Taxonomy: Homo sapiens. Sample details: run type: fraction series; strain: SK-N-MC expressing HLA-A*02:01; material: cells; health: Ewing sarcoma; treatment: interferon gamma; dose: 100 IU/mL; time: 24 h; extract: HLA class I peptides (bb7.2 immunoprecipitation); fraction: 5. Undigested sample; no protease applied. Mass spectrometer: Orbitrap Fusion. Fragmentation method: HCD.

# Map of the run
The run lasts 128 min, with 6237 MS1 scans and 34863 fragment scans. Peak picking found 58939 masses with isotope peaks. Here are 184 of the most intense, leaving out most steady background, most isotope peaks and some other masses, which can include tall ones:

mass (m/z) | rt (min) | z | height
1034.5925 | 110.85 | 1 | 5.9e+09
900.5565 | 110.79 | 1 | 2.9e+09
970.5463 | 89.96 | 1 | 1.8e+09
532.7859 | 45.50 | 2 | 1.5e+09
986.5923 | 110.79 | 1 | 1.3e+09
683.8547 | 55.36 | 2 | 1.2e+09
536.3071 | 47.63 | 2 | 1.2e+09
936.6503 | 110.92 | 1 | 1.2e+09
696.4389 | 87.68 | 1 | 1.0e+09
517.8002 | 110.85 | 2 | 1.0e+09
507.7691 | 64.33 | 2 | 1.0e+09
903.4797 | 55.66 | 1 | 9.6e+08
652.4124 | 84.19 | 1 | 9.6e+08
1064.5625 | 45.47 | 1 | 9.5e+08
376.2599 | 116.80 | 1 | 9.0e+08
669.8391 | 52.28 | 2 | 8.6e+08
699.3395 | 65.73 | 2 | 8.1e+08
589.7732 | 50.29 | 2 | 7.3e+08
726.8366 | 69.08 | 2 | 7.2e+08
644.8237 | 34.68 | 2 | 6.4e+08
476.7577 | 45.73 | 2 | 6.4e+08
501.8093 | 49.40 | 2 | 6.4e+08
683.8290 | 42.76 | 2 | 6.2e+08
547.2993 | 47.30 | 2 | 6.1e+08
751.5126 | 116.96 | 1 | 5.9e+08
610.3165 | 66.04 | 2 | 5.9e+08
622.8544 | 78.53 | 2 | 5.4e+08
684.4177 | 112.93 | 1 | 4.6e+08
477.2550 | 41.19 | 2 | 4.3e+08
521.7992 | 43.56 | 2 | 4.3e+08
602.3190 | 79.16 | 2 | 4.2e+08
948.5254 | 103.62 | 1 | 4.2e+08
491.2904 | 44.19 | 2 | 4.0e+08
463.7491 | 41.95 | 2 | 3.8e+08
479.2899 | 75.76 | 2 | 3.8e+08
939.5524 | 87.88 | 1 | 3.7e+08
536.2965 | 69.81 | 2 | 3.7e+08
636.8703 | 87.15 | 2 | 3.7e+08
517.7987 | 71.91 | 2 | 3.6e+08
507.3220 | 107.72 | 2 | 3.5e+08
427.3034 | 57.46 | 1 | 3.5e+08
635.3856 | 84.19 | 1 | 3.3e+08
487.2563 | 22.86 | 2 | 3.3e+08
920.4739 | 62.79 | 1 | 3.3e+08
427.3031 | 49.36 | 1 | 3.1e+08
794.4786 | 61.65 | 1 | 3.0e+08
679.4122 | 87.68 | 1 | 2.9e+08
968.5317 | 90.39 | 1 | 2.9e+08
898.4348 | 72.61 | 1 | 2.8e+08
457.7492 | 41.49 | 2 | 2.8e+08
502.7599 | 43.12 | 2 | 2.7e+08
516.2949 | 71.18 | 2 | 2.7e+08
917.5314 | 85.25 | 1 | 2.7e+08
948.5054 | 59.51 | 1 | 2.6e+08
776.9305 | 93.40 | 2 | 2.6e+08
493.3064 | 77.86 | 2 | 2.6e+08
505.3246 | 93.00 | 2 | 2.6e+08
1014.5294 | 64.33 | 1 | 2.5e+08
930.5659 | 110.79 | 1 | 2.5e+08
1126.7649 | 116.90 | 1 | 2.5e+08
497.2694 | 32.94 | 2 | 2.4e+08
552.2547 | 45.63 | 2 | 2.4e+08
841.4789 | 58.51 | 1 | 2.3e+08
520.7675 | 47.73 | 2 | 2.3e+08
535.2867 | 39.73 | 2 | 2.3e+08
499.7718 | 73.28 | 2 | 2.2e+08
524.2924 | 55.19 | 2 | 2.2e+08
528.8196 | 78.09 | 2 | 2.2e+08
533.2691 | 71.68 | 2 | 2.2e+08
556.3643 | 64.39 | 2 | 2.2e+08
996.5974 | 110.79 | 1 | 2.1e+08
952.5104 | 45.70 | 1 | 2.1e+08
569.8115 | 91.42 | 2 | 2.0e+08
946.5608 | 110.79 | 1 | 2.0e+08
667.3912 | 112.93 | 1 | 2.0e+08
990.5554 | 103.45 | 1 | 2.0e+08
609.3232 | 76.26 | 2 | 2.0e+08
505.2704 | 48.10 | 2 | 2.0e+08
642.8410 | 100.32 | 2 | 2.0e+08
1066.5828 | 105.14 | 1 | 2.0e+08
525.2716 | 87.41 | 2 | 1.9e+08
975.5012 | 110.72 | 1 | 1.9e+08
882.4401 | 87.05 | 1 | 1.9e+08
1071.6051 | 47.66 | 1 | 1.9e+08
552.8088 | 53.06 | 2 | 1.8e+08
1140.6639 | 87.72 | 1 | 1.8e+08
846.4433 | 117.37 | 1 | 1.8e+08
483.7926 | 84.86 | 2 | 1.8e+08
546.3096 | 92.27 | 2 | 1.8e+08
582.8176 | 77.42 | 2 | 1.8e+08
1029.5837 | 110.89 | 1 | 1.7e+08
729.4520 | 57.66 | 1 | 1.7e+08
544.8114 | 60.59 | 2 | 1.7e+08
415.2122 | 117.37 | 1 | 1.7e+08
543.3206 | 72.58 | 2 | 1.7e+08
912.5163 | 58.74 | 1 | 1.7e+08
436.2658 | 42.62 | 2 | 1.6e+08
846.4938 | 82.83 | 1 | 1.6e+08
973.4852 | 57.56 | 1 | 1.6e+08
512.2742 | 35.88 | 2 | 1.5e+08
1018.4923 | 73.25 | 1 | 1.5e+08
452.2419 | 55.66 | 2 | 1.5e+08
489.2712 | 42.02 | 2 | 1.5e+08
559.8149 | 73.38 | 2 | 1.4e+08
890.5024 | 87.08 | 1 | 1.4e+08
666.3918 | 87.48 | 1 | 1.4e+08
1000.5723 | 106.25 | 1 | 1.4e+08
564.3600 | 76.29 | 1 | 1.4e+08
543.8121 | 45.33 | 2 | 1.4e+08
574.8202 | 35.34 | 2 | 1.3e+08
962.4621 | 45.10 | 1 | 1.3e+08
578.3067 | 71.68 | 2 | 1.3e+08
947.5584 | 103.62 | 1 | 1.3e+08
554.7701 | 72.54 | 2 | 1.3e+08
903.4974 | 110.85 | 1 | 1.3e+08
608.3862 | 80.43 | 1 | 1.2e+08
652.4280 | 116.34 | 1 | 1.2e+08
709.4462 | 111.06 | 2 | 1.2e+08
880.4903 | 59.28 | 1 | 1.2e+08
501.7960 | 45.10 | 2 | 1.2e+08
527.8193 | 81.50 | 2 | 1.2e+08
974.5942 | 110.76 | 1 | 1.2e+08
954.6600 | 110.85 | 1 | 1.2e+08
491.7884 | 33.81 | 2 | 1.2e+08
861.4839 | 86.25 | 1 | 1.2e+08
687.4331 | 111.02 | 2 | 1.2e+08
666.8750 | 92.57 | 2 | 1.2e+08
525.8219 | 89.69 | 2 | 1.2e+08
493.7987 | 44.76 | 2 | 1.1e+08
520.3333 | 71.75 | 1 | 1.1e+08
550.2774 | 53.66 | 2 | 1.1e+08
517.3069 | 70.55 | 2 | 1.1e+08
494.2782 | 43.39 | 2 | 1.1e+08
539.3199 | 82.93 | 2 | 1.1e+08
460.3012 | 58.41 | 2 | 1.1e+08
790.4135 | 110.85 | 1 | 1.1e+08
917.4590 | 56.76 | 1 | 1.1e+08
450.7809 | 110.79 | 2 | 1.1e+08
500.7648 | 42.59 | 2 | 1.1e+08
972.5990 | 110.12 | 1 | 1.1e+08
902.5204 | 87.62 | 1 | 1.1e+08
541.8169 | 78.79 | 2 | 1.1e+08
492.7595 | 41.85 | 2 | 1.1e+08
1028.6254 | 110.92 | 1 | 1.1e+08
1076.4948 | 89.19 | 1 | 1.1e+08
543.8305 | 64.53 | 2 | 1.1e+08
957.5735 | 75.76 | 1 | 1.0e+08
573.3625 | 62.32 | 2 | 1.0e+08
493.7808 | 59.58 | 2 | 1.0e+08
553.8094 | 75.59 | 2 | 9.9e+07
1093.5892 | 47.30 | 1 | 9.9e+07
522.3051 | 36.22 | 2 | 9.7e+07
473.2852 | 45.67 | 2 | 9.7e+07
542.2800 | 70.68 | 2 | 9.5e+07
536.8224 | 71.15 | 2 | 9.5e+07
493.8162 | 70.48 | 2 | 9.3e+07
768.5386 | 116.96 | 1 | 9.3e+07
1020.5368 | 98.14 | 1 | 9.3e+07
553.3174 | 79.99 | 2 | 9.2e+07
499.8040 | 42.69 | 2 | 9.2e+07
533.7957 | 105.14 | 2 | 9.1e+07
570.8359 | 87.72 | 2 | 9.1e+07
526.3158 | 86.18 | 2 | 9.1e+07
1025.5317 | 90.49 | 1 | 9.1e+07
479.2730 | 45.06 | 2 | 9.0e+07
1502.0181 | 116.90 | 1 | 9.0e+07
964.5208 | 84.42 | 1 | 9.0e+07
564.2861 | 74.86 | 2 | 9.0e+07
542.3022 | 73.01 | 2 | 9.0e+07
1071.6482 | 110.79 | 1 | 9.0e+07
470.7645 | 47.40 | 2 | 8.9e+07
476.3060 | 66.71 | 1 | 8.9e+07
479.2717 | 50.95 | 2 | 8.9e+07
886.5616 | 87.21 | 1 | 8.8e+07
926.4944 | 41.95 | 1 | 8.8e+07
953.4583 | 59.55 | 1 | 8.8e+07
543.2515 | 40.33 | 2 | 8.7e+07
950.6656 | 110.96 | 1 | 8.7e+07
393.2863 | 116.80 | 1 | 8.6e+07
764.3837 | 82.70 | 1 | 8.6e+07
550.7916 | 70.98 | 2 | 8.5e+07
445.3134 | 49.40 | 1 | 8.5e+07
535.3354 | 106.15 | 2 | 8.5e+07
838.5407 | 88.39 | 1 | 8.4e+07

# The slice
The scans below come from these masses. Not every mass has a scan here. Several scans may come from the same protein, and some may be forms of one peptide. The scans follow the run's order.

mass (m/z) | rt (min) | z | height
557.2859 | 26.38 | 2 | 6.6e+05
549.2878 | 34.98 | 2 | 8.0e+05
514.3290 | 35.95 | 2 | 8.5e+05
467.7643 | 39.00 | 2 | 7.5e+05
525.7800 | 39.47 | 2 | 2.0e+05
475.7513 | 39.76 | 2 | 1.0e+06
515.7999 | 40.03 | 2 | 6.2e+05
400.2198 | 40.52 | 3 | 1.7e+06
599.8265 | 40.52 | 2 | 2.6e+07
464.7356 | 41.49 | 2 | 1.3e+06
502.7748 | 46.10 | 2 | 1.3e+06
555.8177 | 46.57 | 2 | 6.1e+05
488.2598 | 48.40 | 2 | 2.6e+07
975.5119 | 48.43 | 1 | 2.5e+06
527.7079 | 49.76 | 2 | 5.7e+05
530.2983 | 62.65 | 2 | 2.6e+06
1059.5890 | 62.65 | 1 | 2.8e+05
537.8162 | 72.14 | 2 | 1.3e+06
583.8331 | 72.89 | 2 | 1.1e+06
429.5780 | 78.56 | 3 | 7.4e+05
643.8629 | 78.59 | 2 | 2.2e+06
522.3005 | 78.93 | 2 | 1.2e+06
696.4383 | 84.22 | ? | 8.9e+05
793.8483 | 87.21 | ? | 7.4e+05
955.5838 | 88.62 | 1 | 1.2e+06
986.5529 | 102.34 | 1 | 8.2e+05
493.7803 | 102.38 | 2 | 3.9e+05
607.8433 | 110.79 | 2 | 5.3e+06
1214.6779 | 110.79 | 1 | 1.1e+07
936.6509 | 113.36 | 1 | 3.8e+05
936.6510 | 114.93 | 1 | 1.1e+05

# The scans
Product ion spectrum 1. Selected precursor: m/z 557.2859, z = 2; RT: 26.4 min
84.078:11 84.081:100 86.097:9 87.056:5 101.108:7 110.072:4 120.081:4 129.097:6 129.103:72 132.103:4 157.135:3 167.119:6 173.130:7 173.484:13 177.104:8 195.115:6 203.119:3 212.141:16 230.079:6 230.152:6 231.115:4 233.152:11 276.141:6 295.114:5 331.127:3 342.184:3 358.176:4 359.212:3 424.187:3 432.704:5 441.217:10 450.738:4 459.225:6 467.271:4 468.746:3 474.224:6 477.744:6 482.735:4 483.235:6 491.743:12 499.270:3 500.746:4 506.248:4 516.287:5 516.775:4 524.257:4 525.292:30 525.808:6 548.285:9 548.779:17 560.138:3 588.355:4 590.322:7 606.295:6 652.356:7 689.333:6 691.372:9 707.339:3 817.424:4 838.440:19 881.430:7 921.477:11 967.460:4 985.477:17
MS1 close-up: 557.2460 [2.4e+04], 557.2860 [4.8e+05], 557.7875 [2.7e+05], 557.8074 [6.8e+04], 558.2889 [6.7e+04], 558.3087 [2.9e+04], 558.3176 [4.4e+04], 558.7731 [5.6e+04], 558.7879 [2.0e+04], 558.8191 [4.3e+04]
Candidate sequences: {"KM(ox)FTKNDTL": 0.99}
From: Regulator of nonsense transcripts 2 (UPF2, Q9HAU5)
Annotated peaks:
y1 132.103
y2 233.152
y5 590.322
y6 691.372
y7 838.440
y8 985.477
b2 276.141
b4 524.257
b5 652.356
b7 881.430
b7^2 441.217
b8^2 491.743
y8-CH4SO 921.477
y8-H2O 967.460
b2-CH4SO 212.141
b3-CH4SO 359.212
b4-H2O 506.248
b5-CH4SO 588.355
b7-CH4SO 817.424
b7-NH3^2 432.704
b8-H2O^2 482.735
a1 101.108
prec-CH4SO^2 525.292
prec-H2O^2 548.285
prec-NH3^2 548.779
int. NDT 331.127
int. KND 358.176
int. TKND 459.225
imm(K-NH3) 84.081
imm(L/I) 86.097
imm(N) 87.056
imm(F) 120.081

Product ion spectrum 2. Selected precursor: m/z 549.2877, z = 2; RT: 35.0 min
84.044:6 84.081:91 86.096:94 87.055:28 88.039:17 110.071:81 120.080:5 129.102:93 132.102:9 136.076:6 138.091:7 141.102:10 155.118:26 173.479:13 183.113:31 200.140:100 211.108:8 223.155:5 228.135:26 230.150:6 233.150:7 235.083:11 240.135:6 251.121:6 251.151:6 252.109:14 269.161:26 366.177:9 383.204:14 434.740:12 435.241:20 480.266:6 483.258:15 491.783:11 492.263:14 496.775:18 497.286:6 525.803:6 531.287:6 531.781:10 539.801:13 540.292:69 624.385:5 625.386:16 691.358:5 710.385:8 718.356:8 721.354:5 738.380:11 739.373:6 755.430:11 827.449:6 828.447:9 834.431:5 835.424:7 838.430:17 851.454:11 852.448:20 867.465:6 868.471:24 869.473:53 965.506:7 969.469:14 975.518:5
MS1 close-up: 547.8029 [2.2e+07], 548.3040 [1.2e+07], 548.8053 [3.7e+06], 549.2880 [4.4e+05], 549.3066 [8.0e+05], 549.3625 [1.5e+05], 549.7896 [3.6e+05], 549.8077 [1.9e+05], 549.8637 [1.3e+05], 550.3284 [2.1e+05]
Compared with scan 1, this peptide measures about 16.00 Da lighter. The peaks in common include that scan's y1, y2, y6 and y7. Moved by the same mass: that scan's y8 to 969.469.
Candidate sequences: {"KMFTKNDTL": 0.99}
From: Regulator of nonsense transcripts 2 (UPF2, Q9HAU5)
Annotated peaks:
y1 132.102
y2 233.150
y6 691.358
y7 838.430
y8 969.469
imm(K-NH3) 84.081
imm(L/I) 86.096
imm(N) 87.055
imm(D) 88.039
imm(F) 120.080

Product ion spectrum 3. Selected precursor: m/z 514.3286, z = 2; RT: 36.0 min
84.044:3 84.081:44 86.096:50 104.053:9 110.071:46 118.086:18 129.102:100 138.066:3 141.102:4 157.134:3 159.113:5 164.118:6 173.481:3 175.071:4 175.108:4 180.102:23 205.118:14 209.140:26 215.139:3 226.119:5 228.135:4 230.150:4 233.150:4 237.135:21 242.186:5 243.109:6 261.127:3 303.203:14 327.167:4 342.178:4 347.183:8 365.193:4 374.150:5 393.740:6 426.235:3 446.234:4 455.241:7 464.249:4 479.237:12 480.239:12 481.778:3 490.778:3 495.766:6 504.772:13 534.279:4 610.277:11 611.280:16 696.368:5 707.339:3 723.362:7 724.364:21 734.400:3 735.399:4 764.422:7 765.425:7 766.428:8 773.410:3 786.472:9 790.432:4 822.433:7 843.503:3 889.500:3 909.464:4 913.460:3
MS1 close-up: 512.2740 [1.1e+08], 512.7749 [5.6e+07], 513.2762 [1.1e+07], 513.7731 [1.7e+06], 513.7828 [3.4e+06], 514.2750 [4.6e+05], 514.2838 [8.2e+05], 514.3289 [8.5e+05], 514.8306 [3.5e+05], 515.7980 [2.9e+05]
Candidate sequences: {"KLPQTVKTL": 0.25}
From: E3 ubiquitin-protein ligase UBR4 (UBR4, Q5T4S7), if the peptide is right
Annotated peaks:
y2 233.150
y7 786.472
y7^2 393.740
b2 242.186
y2-H2O 215.139
imm(Q-NH3) 84.044
imm(K-NH3) 84.081
imm(L/I) 86.096

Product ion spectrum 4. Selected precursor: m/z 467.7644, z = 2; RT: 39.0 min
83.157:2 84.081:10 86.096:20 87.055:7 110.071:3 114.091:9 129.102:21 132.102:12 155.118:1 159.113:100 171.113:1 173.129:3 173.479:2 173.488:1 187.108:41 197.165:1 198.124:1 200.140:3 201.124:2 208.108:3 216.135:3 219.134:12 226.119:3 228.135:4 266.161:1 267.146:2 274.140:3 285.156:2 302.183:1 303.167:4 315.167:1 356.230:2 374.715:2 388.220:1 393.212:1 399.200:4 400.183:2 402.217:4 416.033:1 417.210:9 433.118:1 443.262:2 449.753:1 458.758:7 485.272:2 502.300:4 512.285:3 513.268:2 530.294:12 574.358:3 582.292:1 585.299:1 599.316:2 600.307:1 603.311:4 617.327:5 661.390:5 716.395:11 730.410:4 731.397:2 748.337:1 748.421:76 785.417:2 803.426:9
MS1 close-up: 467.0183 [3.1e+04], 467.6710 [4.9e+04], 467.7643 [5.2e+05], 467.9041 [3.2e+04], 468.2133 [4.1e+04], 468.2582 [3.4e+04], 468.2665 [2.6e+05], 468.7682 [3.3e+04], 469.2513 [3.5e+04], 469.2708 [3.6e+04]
Candidate sequences: {"SVSSKNISL": 0.99}
From: Proline-, glutamic acid- and leucine-rich protein 1 (PELP1, Q8IZL8)
Annotated peaks:
y1 132.102
y2 219.134
y5 574.358
y6 661.390
y7 748.421
y7^2 374.715
b2 187.108
b3 274.140
b6 603.311
b7 716.395
b8 803.426
b8^2 402.217
y1-H2O 114.091
y2-H2O 201.124
y7-H2O 730.410
y7-NH3 731.397
b6-H2O 585.299
b8-H2O 785.417
b8-H2O^2 393.212
a2 159.113
prec-H2O^2 458.758
int. SK-H2O 198.124
int. NI-CO 200.140
int. SK 216.135
int. NI 228.135
int. SSK-H2O 285.156
int. SSK 303.167
int. NIS 315.167
int. KNI 356.230
int. SSKN 417.210
int. SKNI 443.262
imm(K-NH3) 84.081
imm(L/I) 86.096
imm(N) 87.055

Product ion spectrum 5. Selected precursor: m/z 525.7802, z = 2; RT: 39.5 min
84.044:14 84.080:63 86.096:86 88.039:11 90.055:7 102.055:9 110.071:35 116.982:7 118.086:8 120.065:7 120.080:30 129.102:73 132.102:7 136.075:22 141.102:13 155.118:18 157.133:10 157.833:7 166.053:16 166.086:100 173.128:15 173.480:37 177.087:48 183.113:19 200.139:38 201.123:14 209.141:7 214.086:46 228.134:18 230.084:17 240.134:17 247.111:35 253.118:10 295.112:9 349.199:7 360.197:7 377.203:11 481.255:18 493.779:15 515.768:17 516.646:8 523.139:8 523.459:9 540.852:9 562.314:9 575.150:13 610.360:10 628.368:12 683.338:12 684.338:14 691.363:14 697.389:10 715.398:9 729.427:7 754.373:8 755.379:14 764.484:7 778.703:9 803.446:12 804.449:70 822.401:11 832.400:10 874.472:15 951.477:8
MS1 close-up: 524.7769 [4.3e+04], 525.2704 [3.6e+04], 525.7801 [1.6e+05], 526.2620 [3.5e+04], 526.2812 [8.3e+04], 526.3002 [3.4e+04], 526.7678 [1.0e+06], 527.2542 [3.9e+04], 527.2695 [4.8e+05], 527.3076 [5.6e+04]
Candidate sequences: {"VM(ox)LEKGSLSA": 0.99}
From: Glutathione S-transferase kappa 1 (GSTK1, Q9Y2Q3)
Annotated peaks:
y1 90.055
y2 177.087
y4 377.203
y6 562.314
y7 691.363
y8 804.449
y9 951.477
b2 247.111
b3 360.197
b8 874.472
b9^2 481.255
b2-CH4SO 183.113
b6-CH4SO 610.360
b7-CH4SO 697.389
prec-CH4SO^2 493.779
imm(E-H2O) 84.044
imm(K-NH3) 84.080
imm(L/I) 86.096
imm(E) 102.055

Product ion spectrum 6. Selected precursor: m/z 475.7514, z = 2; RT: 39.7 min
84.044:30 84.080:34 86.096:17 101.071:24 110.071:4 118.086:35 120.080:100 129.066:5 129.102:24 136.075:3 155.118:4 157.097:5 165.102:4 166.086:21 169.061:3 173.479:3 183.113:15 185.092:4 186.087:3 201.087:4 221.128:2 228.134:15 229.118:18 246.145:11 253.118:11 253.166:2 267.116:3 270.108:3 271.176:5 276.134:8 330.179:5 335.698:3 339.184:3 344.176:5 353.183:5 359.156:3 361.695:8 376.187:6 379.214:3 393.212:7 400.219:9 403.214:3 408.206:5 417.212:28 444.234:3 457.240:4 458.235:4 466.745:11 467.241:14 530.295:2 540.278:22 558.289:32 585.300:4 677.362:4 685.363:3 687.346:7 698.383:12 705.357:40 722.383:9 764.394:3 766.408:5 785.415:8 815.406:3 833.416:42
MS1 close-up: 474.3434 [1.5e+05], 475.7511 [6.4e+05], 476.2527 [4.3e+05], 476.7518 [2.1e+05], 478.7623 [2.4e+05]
Candidate sequences: {"KAAEGTFQV": 0.99}
From: Thrombospondin type-1 domain-containing protein 1 (THSD1, Q9NS62)
Annotated peaks:
y1 118.086
y2 246.145
y3 393.212
b3 271.176
b4 400.219
b5 457.240
b6 558.289
b7 705.357
b7^2 353.183
b8 833.416
b8^2 417.212
y2-H2O 228.134
y2-NH3 229.118
y3-NH3 376.187
b2-NH3 183.113
b3-H2O 253.166
b6-H2O 540.278
b7-H2O 687.346
b7-H2O^2 344.176
b8-H2O 815.406
b8-H2O^2 408.206
a6 530.295
a7 677.362
prec-H2O^2 466.745
prec-NH3^2 467.241
int. AE 201.087
int. FQ 276.134
int. AEGT 359.156
imm(E-H2O) 84.044
imm(K-NH3) 84.080
imm(Q) 101.071
imm(F) 120.080

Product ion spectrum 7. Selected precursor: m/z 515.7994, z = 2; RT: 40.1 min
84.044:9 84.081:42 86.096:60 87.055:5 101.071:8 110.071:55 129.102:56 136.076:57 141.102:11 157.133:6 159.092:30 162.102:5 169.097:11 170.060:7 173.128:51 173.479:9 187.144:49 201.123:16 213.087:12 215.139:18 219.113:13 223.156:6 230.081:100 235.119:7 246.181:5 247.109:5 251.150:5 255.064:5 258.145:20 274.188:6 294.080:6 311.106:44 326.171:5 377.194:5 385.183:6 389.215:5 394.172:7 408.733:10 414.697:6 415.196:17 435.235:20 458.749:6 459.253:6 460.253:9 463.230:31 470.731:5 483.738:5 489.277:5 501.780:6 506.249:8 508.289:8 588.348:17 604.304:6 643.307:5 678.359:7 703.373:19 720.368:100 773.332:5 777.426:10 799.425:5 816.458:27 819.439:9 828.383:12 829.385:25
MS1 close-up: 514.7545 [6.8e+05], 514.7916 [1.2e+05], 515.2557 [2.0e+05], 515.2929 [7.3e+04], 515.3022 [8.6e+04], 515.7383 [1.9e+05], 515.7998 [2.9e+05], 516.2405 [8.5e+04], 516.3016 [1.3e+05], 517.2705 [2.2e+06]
Candidate sequences: {"TLLDKADRV": 0.99}
From: E3 ubiquitin-protein ligase UBR4 (UBR4, Q5T4S7)
Annotated peaks:
y2 274.188
y3 389.215
y4 460.253
y5 588.348
y6 703.373
y7 816.458
y7^2 408.733
b2 215.139
y7-NH3 799.425
a2 187.144
imm(K-NH3) 84.081
imm(L/I) 86.096
Probable co-eluting peptide: YM(ox)PDLHPAA (2+, m/z 515.74): y3 258.145, b2 311.106, y5 508.289, y7 720.368, b6 773.332

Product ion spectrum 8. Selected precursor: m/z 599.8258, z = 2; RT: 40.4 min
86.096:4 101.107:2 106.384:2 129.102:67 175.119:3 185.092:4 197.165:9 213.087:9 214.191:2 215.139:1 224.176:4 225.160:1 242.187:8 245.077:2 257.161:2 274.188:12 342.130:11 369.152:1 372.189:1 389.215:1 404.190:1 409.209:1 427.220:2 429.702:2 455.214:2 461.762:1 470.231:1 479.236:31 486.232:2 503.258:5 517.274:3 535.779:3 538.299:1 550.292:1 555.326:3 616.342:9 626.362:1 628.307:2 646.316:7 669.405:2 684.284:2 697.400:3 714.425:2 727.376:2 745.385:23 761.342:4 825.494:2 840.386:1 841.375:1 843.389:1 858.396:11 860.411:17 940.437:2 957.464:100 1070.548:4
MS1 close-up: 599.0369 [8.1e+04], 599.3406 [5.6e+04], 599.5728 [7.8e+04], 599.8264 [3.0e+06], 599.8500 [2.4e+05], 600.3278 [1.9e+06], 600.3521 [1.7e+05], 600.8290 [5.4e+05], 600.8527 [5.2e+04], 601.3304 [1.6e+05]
Candidate sequences: {"KIPDEINDRV": 0.99}
From: Programmed cell death protein 10 (PDCD10, Q9BUL8)
Annotated peaks:
y2 274.188
y3 389.215
y4 503.258
y5 616.342
y6 745.385
y7 860.411
y8 957.464
y8^2 479.236
y9 1070.548
y9^2 535.779
b2 242.187
y2-NH3 257.161
y3-NH3 372.189
y4-NH3 486.232
y6-H2O 727.376
y7-NH3 843.389
y8-NH3 940.437
y8-H2O^2 470.231
b2-H2O 224.176
b2-NH3 225.160
a1 101.107
a2 214.191
int. PD-CO 185.092
int. PD 213.087
int. DE 245.077
int. PDE 342.130
int. IPDE 455.214
int. PDEIND 684.284
imm(L/I) 86.096

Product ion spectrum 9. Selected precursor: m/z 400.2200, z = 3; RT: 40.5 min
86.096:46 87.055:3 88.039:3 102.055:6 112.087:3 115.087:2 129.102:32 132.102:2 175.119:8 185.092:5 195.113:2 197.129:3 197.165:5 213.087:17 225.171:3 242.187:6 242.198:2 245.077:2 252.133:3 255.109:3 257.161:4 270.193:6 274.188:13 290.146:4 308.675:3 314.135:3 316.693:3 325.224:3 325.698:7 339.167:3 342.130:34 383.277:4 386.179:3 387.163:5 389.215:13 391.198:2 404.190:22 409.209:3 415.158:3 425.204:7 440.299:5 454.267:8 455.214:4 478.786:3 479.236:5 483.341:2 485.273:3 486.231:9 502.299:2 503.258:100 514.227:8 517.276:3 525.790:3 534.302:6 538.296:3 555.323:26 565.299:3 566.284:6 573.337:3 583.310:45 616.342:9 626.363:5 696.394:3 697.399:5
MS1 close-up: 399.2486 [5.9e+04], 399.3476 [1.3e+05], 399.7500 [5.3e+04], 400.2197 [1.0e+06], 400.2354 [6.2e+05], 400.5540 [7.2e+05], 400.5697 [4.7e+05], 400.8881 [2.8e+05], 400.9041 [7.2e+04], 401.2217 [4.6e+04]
Same neutral mass as scan 8, at another charge and at about the same time. Shared peaks include that scan's b2, y2, y3, y4, y5 and y8^2.
Candidate sequences: {"KIPDEINDRV": 0.99}
From: Programmed cell death protein 10 (PDCD10, Q9BUL8)
Annotated peaks:
y2 274.188
y3 389.215
y3^2 195.113
y4 503.258
y4^2 252.133
y5 616.342
y5^2 308.675
y8^2 479.236
b2 242.187
b4 454.267
b5 583.310
b6 696.394
y2-NH3 257.161
y4-NH3 486.231
b5-H2O 565.299
b5-NH3 566.284
int. PD-CO 185.092
int. PD 213.087
int. DE 245.077
int. PDE 342.130
int. NDR 386.179
int. IPDE 455.214
imm(L/I) 86.096
imm(N) 87.055
imm(D) 88.039
imm(E) 102.055
imm(R-NH3) 112.087
Probable co-eluting peptide: RLIGDAAKNQL (3+, m/z 400.24): y1 132.102, b2 270.193, b3 383.277, b4 440.299, y4 502.299, b5 555.323, y5 573.337, b6 626.363, b7 697.399

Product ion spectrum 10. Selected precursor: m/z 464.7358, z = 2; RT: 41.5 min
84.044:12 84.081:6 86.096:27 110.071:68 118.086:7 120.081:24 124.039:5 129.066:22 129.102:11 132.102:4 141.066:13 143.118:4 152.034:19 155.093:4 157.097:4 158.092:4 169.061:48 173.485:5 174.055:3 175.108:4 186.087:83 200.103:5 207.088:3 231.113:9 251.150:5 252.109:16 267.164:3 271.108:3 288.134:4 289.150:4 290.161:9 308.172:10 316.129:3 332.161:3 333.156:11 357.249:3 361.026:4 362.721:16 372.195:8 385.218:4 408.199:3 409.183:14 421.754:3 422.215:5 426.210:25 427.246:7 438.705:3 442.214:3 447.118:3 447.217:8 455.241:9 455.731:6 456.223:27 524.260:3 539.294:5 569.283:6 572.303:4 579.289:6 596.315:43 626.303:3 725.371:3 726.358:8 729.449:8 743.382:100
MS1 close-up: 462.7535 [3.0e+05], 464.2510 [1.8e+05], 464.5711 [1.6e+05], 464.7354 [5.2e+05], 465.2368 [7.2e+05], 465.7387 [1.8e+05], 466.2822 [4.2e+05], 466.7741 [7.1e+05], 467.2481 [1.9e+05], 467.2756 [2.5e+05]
Candidate sequences: {"GQFGIHNGV": 0.99}
From: Glycerophosphocholine phosphodiesterase GPCPD1 (GPCPD1, Q9NPB8)
Annotated peaks:
y1 118.086
y2 175.108
y3 289.150
y4 426.210
y5 539.294
y6 596.315
y7 743.382
y7^2 372.195
b2 186.087
b3 333.156
y2-H2O 157.097
y4-H2O 408.199
y4-NH3 409.183
y6-NH3 579.289
y7-NH3 726.358
b2-NH3 169.061
b3-NH3 316.129
a2 158.092
prec-H2O^2 455.731
prec-NH3^2 456.223
int. IH 251.150
int. HN 252.109
int. GIH 308.172
int. GIHN 422.215
int. FGIH 455.241
imm(Q-NH3) 84.044
imm(L/I) 86.096
imm(H) 110.071
imm(F) 120.081

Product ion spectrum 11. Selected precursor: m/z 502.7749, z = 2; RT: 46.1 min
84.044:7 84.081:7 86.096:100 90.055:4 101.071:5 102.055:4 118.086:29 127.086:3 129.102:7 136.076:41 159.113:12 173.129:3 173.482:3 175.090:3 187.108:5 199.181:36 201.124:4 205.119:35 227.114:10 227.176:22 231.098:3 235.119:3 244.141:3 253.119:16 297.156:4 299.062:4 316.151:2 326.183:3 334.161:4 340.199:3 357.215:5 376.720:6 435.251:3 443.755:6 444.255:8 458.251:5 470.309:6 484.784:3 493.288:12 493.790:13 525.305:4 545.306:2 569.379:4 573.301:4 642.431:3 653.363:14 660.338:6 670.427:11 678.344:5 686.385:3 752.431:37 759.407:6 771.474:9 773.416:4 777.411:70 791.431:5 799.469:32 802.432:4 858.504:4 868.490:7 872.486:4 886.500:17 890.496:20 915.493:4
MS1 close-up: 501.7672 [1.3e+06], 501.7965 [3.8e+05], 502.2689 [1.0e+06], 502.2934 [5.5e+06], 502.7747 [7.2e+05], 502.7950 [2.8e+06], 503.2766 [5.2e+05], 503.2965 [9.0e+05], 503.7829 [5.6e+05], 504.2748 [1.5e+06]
Candidate sequences: {"KLDPAQVYA": 0.99}
From: Transmembrane protein 222 (TMEM222, Q9H0R3)
Annotated peaks:
y1 90.055
y2 253.119
b3 357.215
b5 525.305
b6 653.363
b7 752.431
b7^2 376.720
b8 915.493
b8^2 458.251
int. PAQ 297.156
imm(Q-NH3) 84.044
imm(K-NH3) 84.081
imm(L/I) 86.096
imm(Q) 101.071
imm(Y) 136.076
Probable co-eluting peptide: ILSRVTESV (2+, m/z 502.29): y1 118.086, y2 205.119, b2 227.176, y3 334.161, b4 470.309, b5 569.379, b6 670.427, y7 777.411, b7 799.469, b8 886.500, y8 890.496

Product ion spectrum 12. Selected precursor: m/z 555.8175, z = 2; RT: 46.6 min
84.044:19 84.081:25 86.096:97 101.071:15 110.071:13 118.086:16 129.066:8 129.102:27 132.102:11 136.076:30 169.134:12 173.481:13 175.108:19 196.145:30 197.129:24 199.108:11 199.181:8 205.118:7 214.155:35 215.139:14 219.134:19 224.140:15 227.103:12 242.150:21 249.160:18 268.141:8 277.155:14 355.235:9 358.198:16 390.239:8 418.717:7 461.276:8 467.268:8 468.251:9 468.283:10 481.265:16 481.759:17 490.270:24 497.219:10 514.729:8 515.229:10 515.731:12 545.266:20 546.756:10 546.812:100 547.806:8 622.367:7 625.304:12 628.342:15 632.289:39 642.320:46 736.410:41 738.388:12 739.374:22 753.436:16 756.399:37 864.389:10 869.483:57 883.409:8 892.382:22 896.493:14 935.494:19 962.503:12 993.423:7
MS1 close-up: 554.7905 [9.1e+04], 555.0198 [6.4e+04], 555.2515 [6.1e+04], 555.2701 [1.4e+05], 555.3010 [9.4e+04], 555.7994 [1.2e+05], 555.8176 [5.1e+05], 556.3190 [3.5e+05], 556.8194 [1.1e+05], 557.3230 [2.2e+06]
Candidate sequences: {"QLIQRNPEI": 0.99}
From: Ubiquilin-1 (UBQLN1, Q9UMX0) (or a close relative)
Annotated peaks:
y1 132.102
y3 358.198
y5 628.342
y6 756.399
y7 869.483
b2 242.150
b3 355.235
b6 753.436
b8^2 490.270
y6-H2O 738.388
y6-NH3 739.374
b2-H2O 224.140
b5-NH3 622.367
b6-NH3 736.410
b8-NH3 962.503
b8-H2O^2 481.265
b8-NH3^2 481.759
a1 101.071
a2 214.155
prec-H2O^2 546.812
int. PE-CO 199.108
int. PE 227.103
imm(E-H2O) 84.044
imm(L/I) 86.096

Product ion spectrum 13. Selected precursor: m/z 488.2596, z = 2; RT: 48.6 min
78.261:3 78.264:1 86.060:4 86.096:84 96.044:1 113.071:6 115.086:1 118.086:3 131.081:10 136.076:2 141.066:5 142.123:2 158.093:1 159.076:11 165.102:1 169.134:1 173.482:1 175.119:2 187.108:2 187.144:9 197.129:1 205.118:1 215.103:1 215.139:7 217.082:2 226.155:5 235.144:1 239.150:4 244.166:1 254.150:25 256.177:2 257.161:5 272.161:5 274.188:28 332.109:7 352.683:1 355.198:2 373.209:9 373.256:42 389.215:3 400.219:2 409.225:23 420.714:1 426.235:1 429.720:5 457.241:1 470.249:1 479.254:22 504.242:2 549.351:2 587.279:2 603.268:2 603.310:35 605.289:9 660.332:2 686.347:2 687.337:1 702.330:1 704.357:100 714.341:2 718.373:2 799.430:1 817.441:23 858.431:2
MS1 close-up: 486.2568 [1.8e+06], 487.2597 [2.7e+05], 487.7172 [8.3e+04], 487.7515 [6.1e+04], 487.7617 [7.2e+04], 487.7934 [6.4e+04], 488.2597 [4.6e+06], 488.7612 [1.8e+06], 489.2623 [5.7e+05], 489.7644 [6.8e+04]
Candidate sequences: {"GTITDDVRV": 0.99}
From: Large ribosomal subunit protein eL18 (RPL18, Q07020)
Annotated peaks:
y1 118.086
y2 274.188
y3 373.256
y5 603.310
y6 704.357
y6^2 352.683
y7 817.441
y7^2 409.225
b2 159.076
b3 272.161
b4 373.209
b6 603.268
b7 702.330
b8 858.431
b8^2 429.720
y2-H2O 256.177
y2-NH3 257.161
y6-H2O 686.347
y6-NH3 687.337
y7-H2O 799.430
y7-H2O^2 400.219
b2-H2O 141.066
b3-H2O 254.150
b4-H2O 355.198
b8-H2O^2 420.714
a2 131.081
a3 244.166
prec-H2O^2 479.254
int. DV-CO 187.108
int. TI-CO 187.144
int. TI-H2O 197.129
int. DV 215.103
int. TI 215.139
int. TD 217.082
int. TDD 332.109
imm(L/I) 86.096

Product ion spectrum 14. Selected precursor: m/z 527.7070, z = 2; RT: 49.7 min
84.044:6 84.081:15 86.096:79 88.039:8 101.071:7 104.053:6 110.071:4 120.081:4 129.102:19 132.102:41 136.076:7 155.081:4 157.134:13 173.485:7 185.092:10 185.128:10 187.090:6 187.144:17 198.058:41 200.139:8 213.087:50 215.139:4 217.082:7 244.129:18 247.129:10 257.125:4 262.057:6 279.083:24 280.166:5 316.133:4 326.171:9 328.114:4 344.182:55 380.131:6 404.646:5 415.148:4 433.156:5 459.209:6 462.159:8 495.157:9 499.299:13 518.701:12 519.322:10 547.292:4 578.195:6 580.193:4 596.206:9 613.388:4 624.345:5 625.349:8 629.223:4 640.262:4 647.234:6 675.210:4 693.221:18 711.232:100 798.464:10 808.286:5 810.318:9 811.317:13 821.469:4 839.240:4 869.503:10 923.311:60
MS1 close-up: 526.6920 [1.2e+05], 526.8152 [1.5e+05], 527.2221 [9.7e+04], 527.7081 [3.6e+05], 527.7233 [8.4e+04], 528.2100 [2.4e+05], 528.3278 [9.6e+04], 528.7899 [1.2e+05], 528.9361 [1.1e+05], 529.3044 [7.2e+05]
Candidate sequences: {"MM(ox)TDTDPDL": 0.50, "M(ox)MTDTDPDL": 0.50}
Same sequence; the site is what is uncertain.
From: Schlafen family member 11 (SLFN11, Q7Z7L1)
Annotated peaks under the best match:
y1 132.102
y2 247.129
y3 344.182
y4 459.209
b2 279.083
b3 380.131
b4 495.157
b5 596.206
b6 711.232
b7 808.286
b8 923.311
y3-H2O 326.171
b3-CH4SO 316.133
b5-H2O 578.195
b6-CH4SO 647.234
b6-H2O 693.221
prec-H2O^2 518.701
int. DP-CO 185.092
int. DP 213.087
int. TD 217.082
int. DPD 328.114
int. TDTD 433.156
imm(L/I) 86.096
imm(D) 88.039
imm(M) 104.053

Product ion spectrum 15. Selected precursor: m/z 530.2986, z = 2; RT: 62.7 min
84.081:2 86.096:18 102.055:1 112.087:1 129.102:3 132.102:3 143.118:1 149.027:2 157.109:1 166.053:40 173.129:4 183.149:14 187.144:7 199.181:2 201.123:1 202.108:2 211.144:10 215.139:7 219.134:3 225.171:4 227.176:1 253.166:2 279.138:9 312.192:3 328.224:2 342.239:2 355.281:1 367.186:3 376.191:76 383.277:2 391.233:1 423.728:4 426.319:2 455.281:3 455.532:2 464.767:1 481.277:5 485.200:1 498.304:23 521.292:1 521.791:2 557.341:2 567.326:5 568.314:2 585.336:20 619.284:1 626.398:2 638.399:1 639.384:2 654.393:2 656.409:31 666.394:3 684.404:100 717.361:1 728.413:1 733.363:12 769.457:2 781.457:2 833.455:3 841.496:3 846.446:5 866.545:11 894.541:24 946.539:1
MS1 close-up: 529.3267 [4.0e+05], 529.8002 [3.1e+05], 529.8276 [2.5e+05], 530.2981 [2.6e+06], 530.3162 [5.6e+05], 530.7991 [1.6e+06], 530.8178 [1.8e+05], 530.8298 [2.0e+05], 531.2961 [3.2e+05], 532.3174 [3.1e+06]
Candidate sequences: {"RLIDSVPLM(ox)": 0.99}
From: E3 ubiquitin-protein ligase UBR4 (UBR4, Q5T4S7)
Annotated peaks:
y1 166.053
y2 279.138
y3 376.191
b3 383.277
b4 498.304
b5 585.336
b6 684.404
b7 781.457
b7^2 391.233
b8 894.541
y1-CH4SO 102.055
y2-CH4SO 215.139
y3-CH4SO 312.192
b2-NH3 253.166
b4-NH3 481.277
b5-H2O 567.326
b5-NH3 568.314
b6-H2O 666.394
a3 355.281
a5 557.341
a6 656.409
a8 866.545
prec-H2O^2 521.292
int. PL-CO 183.149
int. LI-CO 199.181
int. PL 211.144
int. LI 227.176
imm(L/I) 86.096
imm(R-NH3) 112.087

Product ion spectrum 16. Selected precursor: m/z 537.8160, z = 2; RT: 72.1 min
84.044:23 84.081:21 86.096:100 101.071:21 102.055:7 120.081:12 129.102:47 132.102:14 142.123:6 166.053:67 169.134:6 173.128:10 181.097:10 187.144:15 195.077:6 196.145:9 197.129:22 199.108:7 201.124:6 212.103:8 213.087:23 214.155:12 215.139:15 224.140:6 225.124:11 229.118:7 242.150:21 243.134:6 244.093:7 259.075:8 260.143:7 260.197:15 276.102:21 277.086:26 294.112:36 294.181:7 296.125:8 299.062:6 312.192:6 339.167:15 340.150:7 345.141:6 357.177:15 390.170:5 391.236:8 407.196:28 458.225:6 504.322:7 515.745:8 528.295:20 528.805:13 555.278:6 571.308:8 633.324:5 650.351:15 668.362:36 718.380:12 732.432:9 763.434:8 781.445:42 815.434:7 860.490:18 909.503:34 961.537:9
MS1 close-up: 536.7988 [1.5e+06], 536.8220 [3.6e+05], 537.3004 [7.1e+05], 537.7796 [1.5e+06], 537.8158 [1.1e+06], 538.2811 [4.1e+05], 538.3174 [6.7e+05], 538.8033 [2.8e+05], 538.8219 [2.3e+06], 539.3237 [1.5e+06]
Candidate sequences: {"LTQDIIMKI": 0.99}
From: Programmed cell death protein 10 (PDCD10, Q9BUL8)
Annotated peaks:
y1 132.102
y2 260.197
y3 391.236
y4 504.322
y6 732.432
y7 860.490
y8 961.537
b2 215.139
b4 458.225
b5 571.308
b7 815.434
b2-H2O 197.129
a2 187.144
prec-H2O^2 528.805
int. TQD 345.141
int. QDI 357.177
imm(Q-NH3) 84.044
imm(K-NH3) 84.081
imm(L/I) 86.096
imm(Q) 101.071

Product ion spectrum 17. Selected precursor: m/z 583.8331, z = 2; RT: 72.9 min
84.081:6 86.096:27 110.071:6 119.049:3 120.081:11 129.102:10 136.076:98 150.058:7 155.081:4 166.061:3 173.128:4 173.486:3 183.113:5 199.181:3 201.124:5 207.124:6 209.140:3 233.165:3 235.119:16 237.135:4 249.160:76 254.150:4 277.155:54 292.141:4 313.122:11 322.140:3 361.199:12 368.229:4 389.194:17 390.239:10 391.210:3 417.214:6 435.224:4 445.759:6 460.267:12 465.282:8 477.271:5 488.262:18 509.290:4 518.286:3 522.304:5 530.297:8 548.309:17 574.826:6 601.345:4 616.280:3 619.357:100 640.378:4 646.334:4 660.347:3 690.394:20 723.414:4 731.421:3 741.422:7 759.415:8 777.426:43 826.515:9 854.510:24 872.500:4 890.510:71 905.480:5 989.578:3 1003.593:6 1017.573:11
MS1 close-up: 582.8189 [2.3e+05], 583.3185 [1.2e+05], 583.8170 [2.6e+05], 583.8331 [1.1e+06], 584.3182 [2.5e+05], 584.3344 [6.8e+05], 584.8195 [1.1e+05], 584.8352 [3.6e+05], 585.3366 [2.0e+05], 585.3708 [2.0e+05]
Candidate sequences: {"YLLSAPGPHVL": 0.99}
From: GTPase IMAP family member 2 (GIMAP2, Q9UG22) (or a close relative)
Annotated peaks:
y3 368.229
y4 465.282
y5 522.304
y6 619.357
y7 690.394
y8 777.426
y9 890.510
y9^2 445.759
y10 1003.593
b2 277.155
b3 390.239
b4 477.271
b5 548.309
b10^2 518.286
y8-H2O 759.415
y9-H2O 872.500
b5-H2O 530.297
a2 249.160
prec-H2O^2 574.826
int. PG 155.081
int. LS-CO 173.128
int. LS-H2O 183.113
int. LS 201.124
int. PH-CO 207.124
int. HV-CO 209.140
int. PH 235.119
int. HV 237.135
int. GPH 292.141
int. PGPH 389.194
int. GPHV 391.210
int. PGPHV 488.262
imm(L/I) 86.096
imm(H) 110.071
imm(Y) 136.076
Probable co-eluting peptide: RLLQETLYM (2+, m/z 583.82): y1 150.058, y2 313.122, b5 640.378, b6 741.422, b7 854.510, b8 1017.573

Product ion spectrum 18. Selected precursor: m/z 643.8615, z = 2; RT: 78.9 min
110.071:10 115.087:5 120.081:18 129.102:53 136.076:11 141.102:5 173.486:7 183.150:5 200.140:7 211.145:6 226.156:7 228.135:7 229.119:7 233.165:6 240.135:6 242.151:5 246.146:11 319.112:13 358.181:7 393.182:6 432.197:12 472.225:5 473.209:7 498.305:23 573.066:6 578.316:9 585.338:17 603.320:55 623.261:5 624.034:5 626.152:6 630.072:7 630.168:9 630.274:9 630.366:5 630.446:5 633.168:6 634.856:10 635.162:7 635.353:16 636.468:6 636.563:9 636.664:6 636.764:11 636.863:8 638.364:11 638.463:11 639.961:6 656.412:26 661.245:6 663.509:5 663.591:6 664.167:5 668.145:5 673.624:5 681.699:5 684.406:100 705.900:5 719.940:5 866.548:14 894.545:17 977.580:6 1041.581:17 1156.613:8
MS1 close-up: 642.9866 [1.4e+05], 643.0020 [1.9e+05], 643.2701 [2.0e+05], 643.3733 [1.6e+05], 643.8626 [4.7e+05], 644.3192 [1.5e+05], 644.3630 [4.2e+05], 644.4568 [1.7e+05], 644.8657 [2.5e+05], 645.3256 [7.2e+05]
Against scan 15, the neutral mass is about 227.13 Da heavier. Recurring here: that scan's b4, b5, b6 and b8. Shifted by that mass: scan 15's y1 to 393.182 (y3 here), y3 to 603.320 (y5 here).
Candidate sequences: {"RLIDSVPLM(ox)NL": 0.99}
From: E3 ubiquitin-protein ligase UBR4 (UBR4, Q5T4S7)
Annotated peaks:
y2 246.146
y3 393.182
y5 603.320
b4 498.305
b5 585.338
b6 684.406
b8 894.545
b9 1041.581
b10^2 578.316
y2-H2O 228.135
y2-NH3 229.119
b9-CH4SO 977.580
a6 656.412
a8 866.548
prec-H2O^2 634.856
prec-NH3^2 635.353
int. PLM(ox) 358.181
int. PLM(ox)N 472.225

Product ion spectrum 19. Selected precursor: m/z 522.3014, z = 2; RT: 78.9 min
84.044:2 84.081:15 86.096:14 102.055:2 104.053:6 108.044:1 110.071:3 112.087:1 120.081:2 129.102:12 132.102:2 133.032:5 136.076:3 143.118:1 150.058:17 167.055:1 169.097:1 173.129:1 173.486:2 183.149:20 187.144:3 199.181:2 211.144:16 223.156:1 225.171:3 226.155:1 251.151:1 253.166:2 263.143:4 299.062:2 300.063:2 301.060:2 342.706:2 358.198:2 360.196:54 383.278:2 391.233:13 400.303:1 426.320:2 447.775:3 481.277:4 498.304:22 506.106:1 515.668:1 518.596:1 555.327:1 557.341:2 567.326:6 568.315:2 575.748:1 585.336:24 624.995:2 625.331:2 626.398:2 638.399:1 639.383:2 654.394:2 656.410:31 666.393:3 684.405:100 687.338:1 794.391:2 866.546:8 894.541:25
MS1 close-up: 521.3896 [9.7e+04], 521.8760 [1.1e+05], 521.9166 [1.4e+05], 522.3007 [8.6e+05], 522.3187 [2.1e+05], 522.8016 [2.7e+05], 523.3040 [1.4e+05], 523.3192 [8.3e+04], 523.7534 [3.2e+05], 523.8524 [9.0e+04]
Relative to scan 15, the neutral mass is about 15.99 Da lighter. The peaks in common include scan 15's b3, b4, b5, b6, b7^2 and b8. Shifted by that mass: scan 15's y1 to 150.058, y2 to 263.143, y3 to 360.196.
Candidate sequences: {"RLIDSVPLM": 0.99}
From: E3 ubiquitin-protein ligase UBR4 (UBR4, Q5T4S7)
Annotated peaks:
y1 150.058
y2 263.143
y3 360.196
b3 383.278
b4 498.304
b5 585.336
b6 684.405
b6^2 342.706
b7^2 391.233
b8 894.541
b8^2 447.775
b2-NH3 253.166
b4-NH3 481.277
b5-H2O 567.326
b5-NH3 568.315
b6-H2O 666.393
a5 557.341
a6 656.410
a8 866.546
int. PL-CO 183.149
int. PL 211.144
imm(L/I) 86.096
imm(M) 104.053
imm(R-NH3) 112.087

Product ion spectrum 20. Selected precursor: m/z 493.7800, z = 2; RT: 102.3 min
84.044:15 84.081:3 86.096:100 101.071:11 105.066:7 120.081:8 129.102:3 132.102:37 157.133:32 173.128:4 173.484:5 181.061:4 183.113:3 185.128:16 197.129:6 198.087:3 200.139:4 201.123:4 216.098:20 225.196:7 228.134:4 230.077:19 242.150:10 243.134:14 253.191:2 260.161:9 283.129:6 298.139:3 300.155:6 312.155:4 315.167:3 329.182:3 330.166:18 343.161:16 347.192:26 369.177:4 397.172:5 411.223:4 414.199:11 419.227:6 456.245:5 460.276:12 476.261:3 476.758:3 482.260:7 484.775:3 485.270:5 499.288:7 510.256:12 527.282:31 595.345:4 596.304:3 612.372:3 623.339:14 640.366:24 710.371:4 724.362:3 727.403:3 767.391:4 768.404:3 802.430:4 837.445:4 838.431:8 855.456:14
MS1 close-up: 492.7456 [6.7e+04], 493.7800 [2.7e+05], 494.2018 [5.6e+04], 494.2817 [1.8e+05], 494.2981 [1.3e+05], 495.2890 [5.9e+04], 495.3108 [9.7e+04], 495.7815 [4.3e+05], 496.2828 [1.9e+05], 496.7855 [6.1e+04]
Candidate sequences: {"ALDNLLSQL": 0.99}
From: E3 ubiquitin-protein ligase UBR4 (UBR4, Q5T4S7)
Annotated peaks:
y1 132.102
y2 260.161
y3 347.192
y4 460.276
y7 802.430
b2 185.128
b3 300.155
b4 414.199
b5 527.282
b6 640.366
b7 727.403
b8 855.456
y2-H2O 242.150
y2-NH3 243.134
y3-H2O 329.182
y3-NH3 330.166
b4-NH3 397.172
b5-NH3 510.256
b6-NH3 623.339
b7-NH3 710.371
b8-H2O 837.445
b8-NH3 838.431
a2 157.133
a5 499.288
a6 612.372
prec-H2O^2 484.775
prec-NH3^2 485.270
int. LS-CO 173.128
int. LS-H2O 183.113
int. SQ-H2O 198.087
int. NL-CO 200.139
int. LS 201.123
int. SQ 216.098
int. NL 228.134
int. DN 230.077
int. LDN 343.161
int. LDNL 456.245
imm(Q-NH3) 84.044
imm(L/I) 86.096
imm(Q) 101.071

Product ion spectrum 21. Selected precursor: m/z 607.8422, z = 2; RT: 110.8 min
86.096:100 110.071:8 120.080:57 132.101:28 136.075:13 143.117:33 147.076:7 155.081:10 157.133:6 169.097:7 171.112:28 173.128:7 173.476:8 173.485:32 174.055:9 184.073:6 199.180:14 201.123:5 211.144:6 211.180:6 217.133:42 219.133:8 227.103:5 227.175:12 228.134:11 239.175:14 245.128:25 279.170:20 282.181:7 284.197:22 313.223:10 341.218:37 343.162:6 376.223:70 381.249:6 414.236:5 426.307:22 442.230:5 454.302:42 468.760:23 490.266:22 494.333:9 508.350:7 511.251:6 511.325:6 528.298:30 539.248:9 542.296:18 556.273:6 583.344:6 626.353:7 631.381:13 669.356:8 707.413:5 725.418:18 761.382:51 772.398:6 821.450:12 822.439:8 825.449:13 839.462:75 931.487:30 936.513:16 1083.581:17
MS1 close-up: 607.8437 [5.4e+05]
Candidate sequences: {"GLIGIGDVNPFL": 0.99}
From: Mesoderm induction early response protein 2 (MIER2, Q8N344)
Annotated peaks:
y1 132.101
y2 279.170
y3 376.223
y4 490.266
y7 761.382
y9 931.487
b2 171.112
b3 284.197
b4 341.218
b5 454.302
b6 511.325
b7 626.353
b8 725.418
b9 839.462
b10 936.513
b11 1083.581
b8-H2O 707.413
b9-H2O 821.450
b9-NH3 822.439
a2 143.117
a4 313.223
a5 426.307
int. LI-CO 199.180
int. PF-CO 217.133
int. LI 227.175
int. GIG 228.134
int. PF 245.128
int. GIGD 343.162
imm(L/I) 86.096
imm(F) 120.080

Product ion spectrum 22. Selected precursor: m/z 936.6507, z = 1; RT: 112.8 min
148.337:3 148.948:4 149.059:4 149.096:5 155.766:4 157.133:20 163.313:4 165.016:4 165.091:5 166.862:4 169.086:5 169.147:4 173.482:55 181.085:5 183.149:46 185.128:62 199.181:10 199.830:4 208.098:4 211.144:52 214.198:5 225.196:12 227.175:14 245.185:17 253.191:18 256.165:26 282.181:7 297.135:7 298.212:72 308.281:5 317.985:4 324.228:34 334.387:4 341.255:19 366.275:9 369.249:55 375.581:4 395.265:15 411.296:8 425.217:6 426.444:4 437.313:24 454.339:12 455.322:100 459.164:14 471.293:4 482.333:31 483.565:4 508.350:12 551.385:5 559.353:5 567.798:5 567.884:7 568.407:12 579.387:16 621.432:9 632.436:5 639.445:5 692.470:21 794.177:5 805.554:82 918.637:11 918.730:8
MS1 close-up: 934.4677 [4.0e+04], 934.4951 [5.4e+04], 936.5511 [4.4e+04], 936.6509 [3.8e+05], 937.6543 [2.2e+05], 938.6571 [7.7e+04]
Candidate sequences: {"ALLALPLLL": 0.98}
From: Microfibril-associated glycoprotein 4 (MFAP4, P55083)
Annotated peaks:
y2 245.185
y4 455.322
y5 568.407
y6 639.445
b2 185.128
b3 298.212
b4 369.249
b5 482.333
b6 579.387
b7 692.470
b8 805.554
y2-H2O 227.175
y4-H2O 437.313
a2 157.133
a4 341.255
a5 454.339
prec-H2O 918.637
int. LP-CO 183.149
int. LP 211.144
int. ALP 282.181
int. LPL 324.228
int. LALP 395.265
int. LLAL 411.296

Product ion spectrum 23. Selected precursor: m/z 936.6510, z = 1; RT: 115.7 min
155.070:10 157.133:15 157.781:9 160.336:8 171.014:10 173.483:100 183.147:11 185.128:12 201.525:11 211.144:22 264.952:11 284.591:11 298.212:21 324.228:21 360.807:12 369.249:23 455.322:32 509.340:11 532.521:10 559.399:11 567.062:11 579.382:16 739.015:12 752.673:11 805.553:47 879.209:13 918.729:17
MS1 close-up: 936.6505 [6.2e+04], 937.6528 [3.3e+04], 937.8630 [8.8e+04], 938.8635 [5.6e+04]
Same precursor as scan 22, but 3 min later. Recurring here: scan 22's b2, b3, b4, b6, b8 and y4.
Candidate sequences: {"ALLALPLLL": 0.98}
From: Microfibril-associated glycoprotein 4 (MFAP4, P55083)
Annotated peaks:
y4 455.322
b2 185.128
b3 298.212
b4 369.249
b6 579.382
b8 805.553
a2 157.133
int. LPL 324.228

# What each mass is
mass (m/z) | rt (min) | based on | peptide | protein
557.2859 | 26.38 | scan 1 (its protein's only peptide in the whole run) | KM(ox)FTKNDTL | UPF2 (rests on one peptide)
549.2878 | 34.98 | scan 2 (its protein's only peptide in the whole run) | KMFTKNDTL | UPF2 (rests on one peptide)
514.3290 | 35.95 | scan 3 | KLPQTVKTL (only a guess) | UBR4, if the peptide is right
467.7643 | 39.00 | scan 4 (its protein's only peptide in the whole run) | SVSSKNISL | PELP1 (rests on one peptide)
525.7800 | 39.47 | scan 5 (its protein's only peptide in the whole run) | VM(ox)LEKGSLSA | GSTK1 (rests on one peptide)
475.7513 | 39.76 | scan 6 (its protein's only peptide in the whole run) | KAAEGTFQV | THSD1 (rests on one peptide)
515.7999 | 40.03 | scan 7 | TLLDKADRV | UBR4
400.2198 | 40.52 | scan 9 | KIPDEINDRV | PDCD10
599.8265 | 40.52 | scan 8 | KIPDEINDRV | PDCD10
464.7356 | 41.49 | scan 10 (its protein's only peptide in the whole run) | GQFGIHNGV | GPCPD1 (rests on one peptide)
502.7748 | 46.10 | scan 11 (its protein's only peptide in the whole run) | KLDPAQVYA | TMEM222 (rests on one peptide)
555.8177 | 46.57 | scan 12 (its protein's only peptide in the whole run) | QLIQRNPEI | UBQLN1 (or a close relative) (rests on one peptide)
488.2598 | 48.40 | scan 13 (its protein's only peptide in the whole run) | GTITDDVRV | RPL18 (rests on one peptide)
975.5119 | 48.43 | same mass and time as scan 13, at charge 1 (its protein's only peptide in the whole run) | GTITDDVRV | RPL18 (rests on one peptide)
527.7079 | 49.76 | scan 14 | MM(ox)TDTDPDL (site uncertain) | SLFN11
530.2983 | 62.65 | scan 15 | RLIDSVPLM(ox) | UBR4
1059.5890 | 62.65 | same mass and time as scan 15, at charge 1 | RLIDSVPLM(ox) | UBR4
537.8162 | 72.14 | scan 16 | LTQDIIMKI | PDCD10
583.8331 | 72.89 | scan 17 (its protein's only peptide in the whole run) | YLLSAPGPHVL | GIMAP2 (or a close relative) (rests on one peptide)
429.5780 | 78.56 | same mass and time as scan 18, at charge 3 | RLIDSVPLM(ox)NL | UBR4
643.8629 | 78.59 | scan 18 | RLIDSVPLM(ox)NL | UBR4
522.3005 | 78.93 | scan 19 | RLIDSVPLM | UBR4
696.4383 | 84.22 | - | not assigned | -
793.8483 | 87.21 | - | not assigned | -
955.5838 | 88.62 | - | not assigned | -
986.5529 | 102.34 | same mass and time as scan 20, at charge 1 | ALDNLLSQL | UBR4
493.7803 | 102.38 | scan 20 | ALDNLLSQL | UBR4
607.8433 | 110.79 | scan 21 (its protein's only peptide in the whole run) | GLIGIGDVNPFL | MIER2 (rests on one peptide)
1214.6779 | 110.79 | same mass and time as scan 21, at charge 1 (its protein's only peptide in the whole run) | GLIGIGDVNPFL | MIER2 (rests on one peptide)
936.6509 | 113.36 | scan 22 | ALLALPLLL | MFAP4
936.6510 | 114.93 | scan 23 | ALLALPLLL | MFAP4

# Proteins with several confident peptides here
- Scans 7, 15, 18, 19 and 20: 4 peptides of E3 ubiquitin-protein ligase UBR4 (UBR4, Q5T4S7). These scans cover residues 523-533, 3020-3028 and 3741-3749 of its 5183 residues. Scan 3 may belong here too.
- Scans 8, 9 and 16: 2 peptides of Programmed cell death protein 10 (PDCD10, Q9BUL8). These scans cover residues 58-66 and 116-125 of its 212 residues.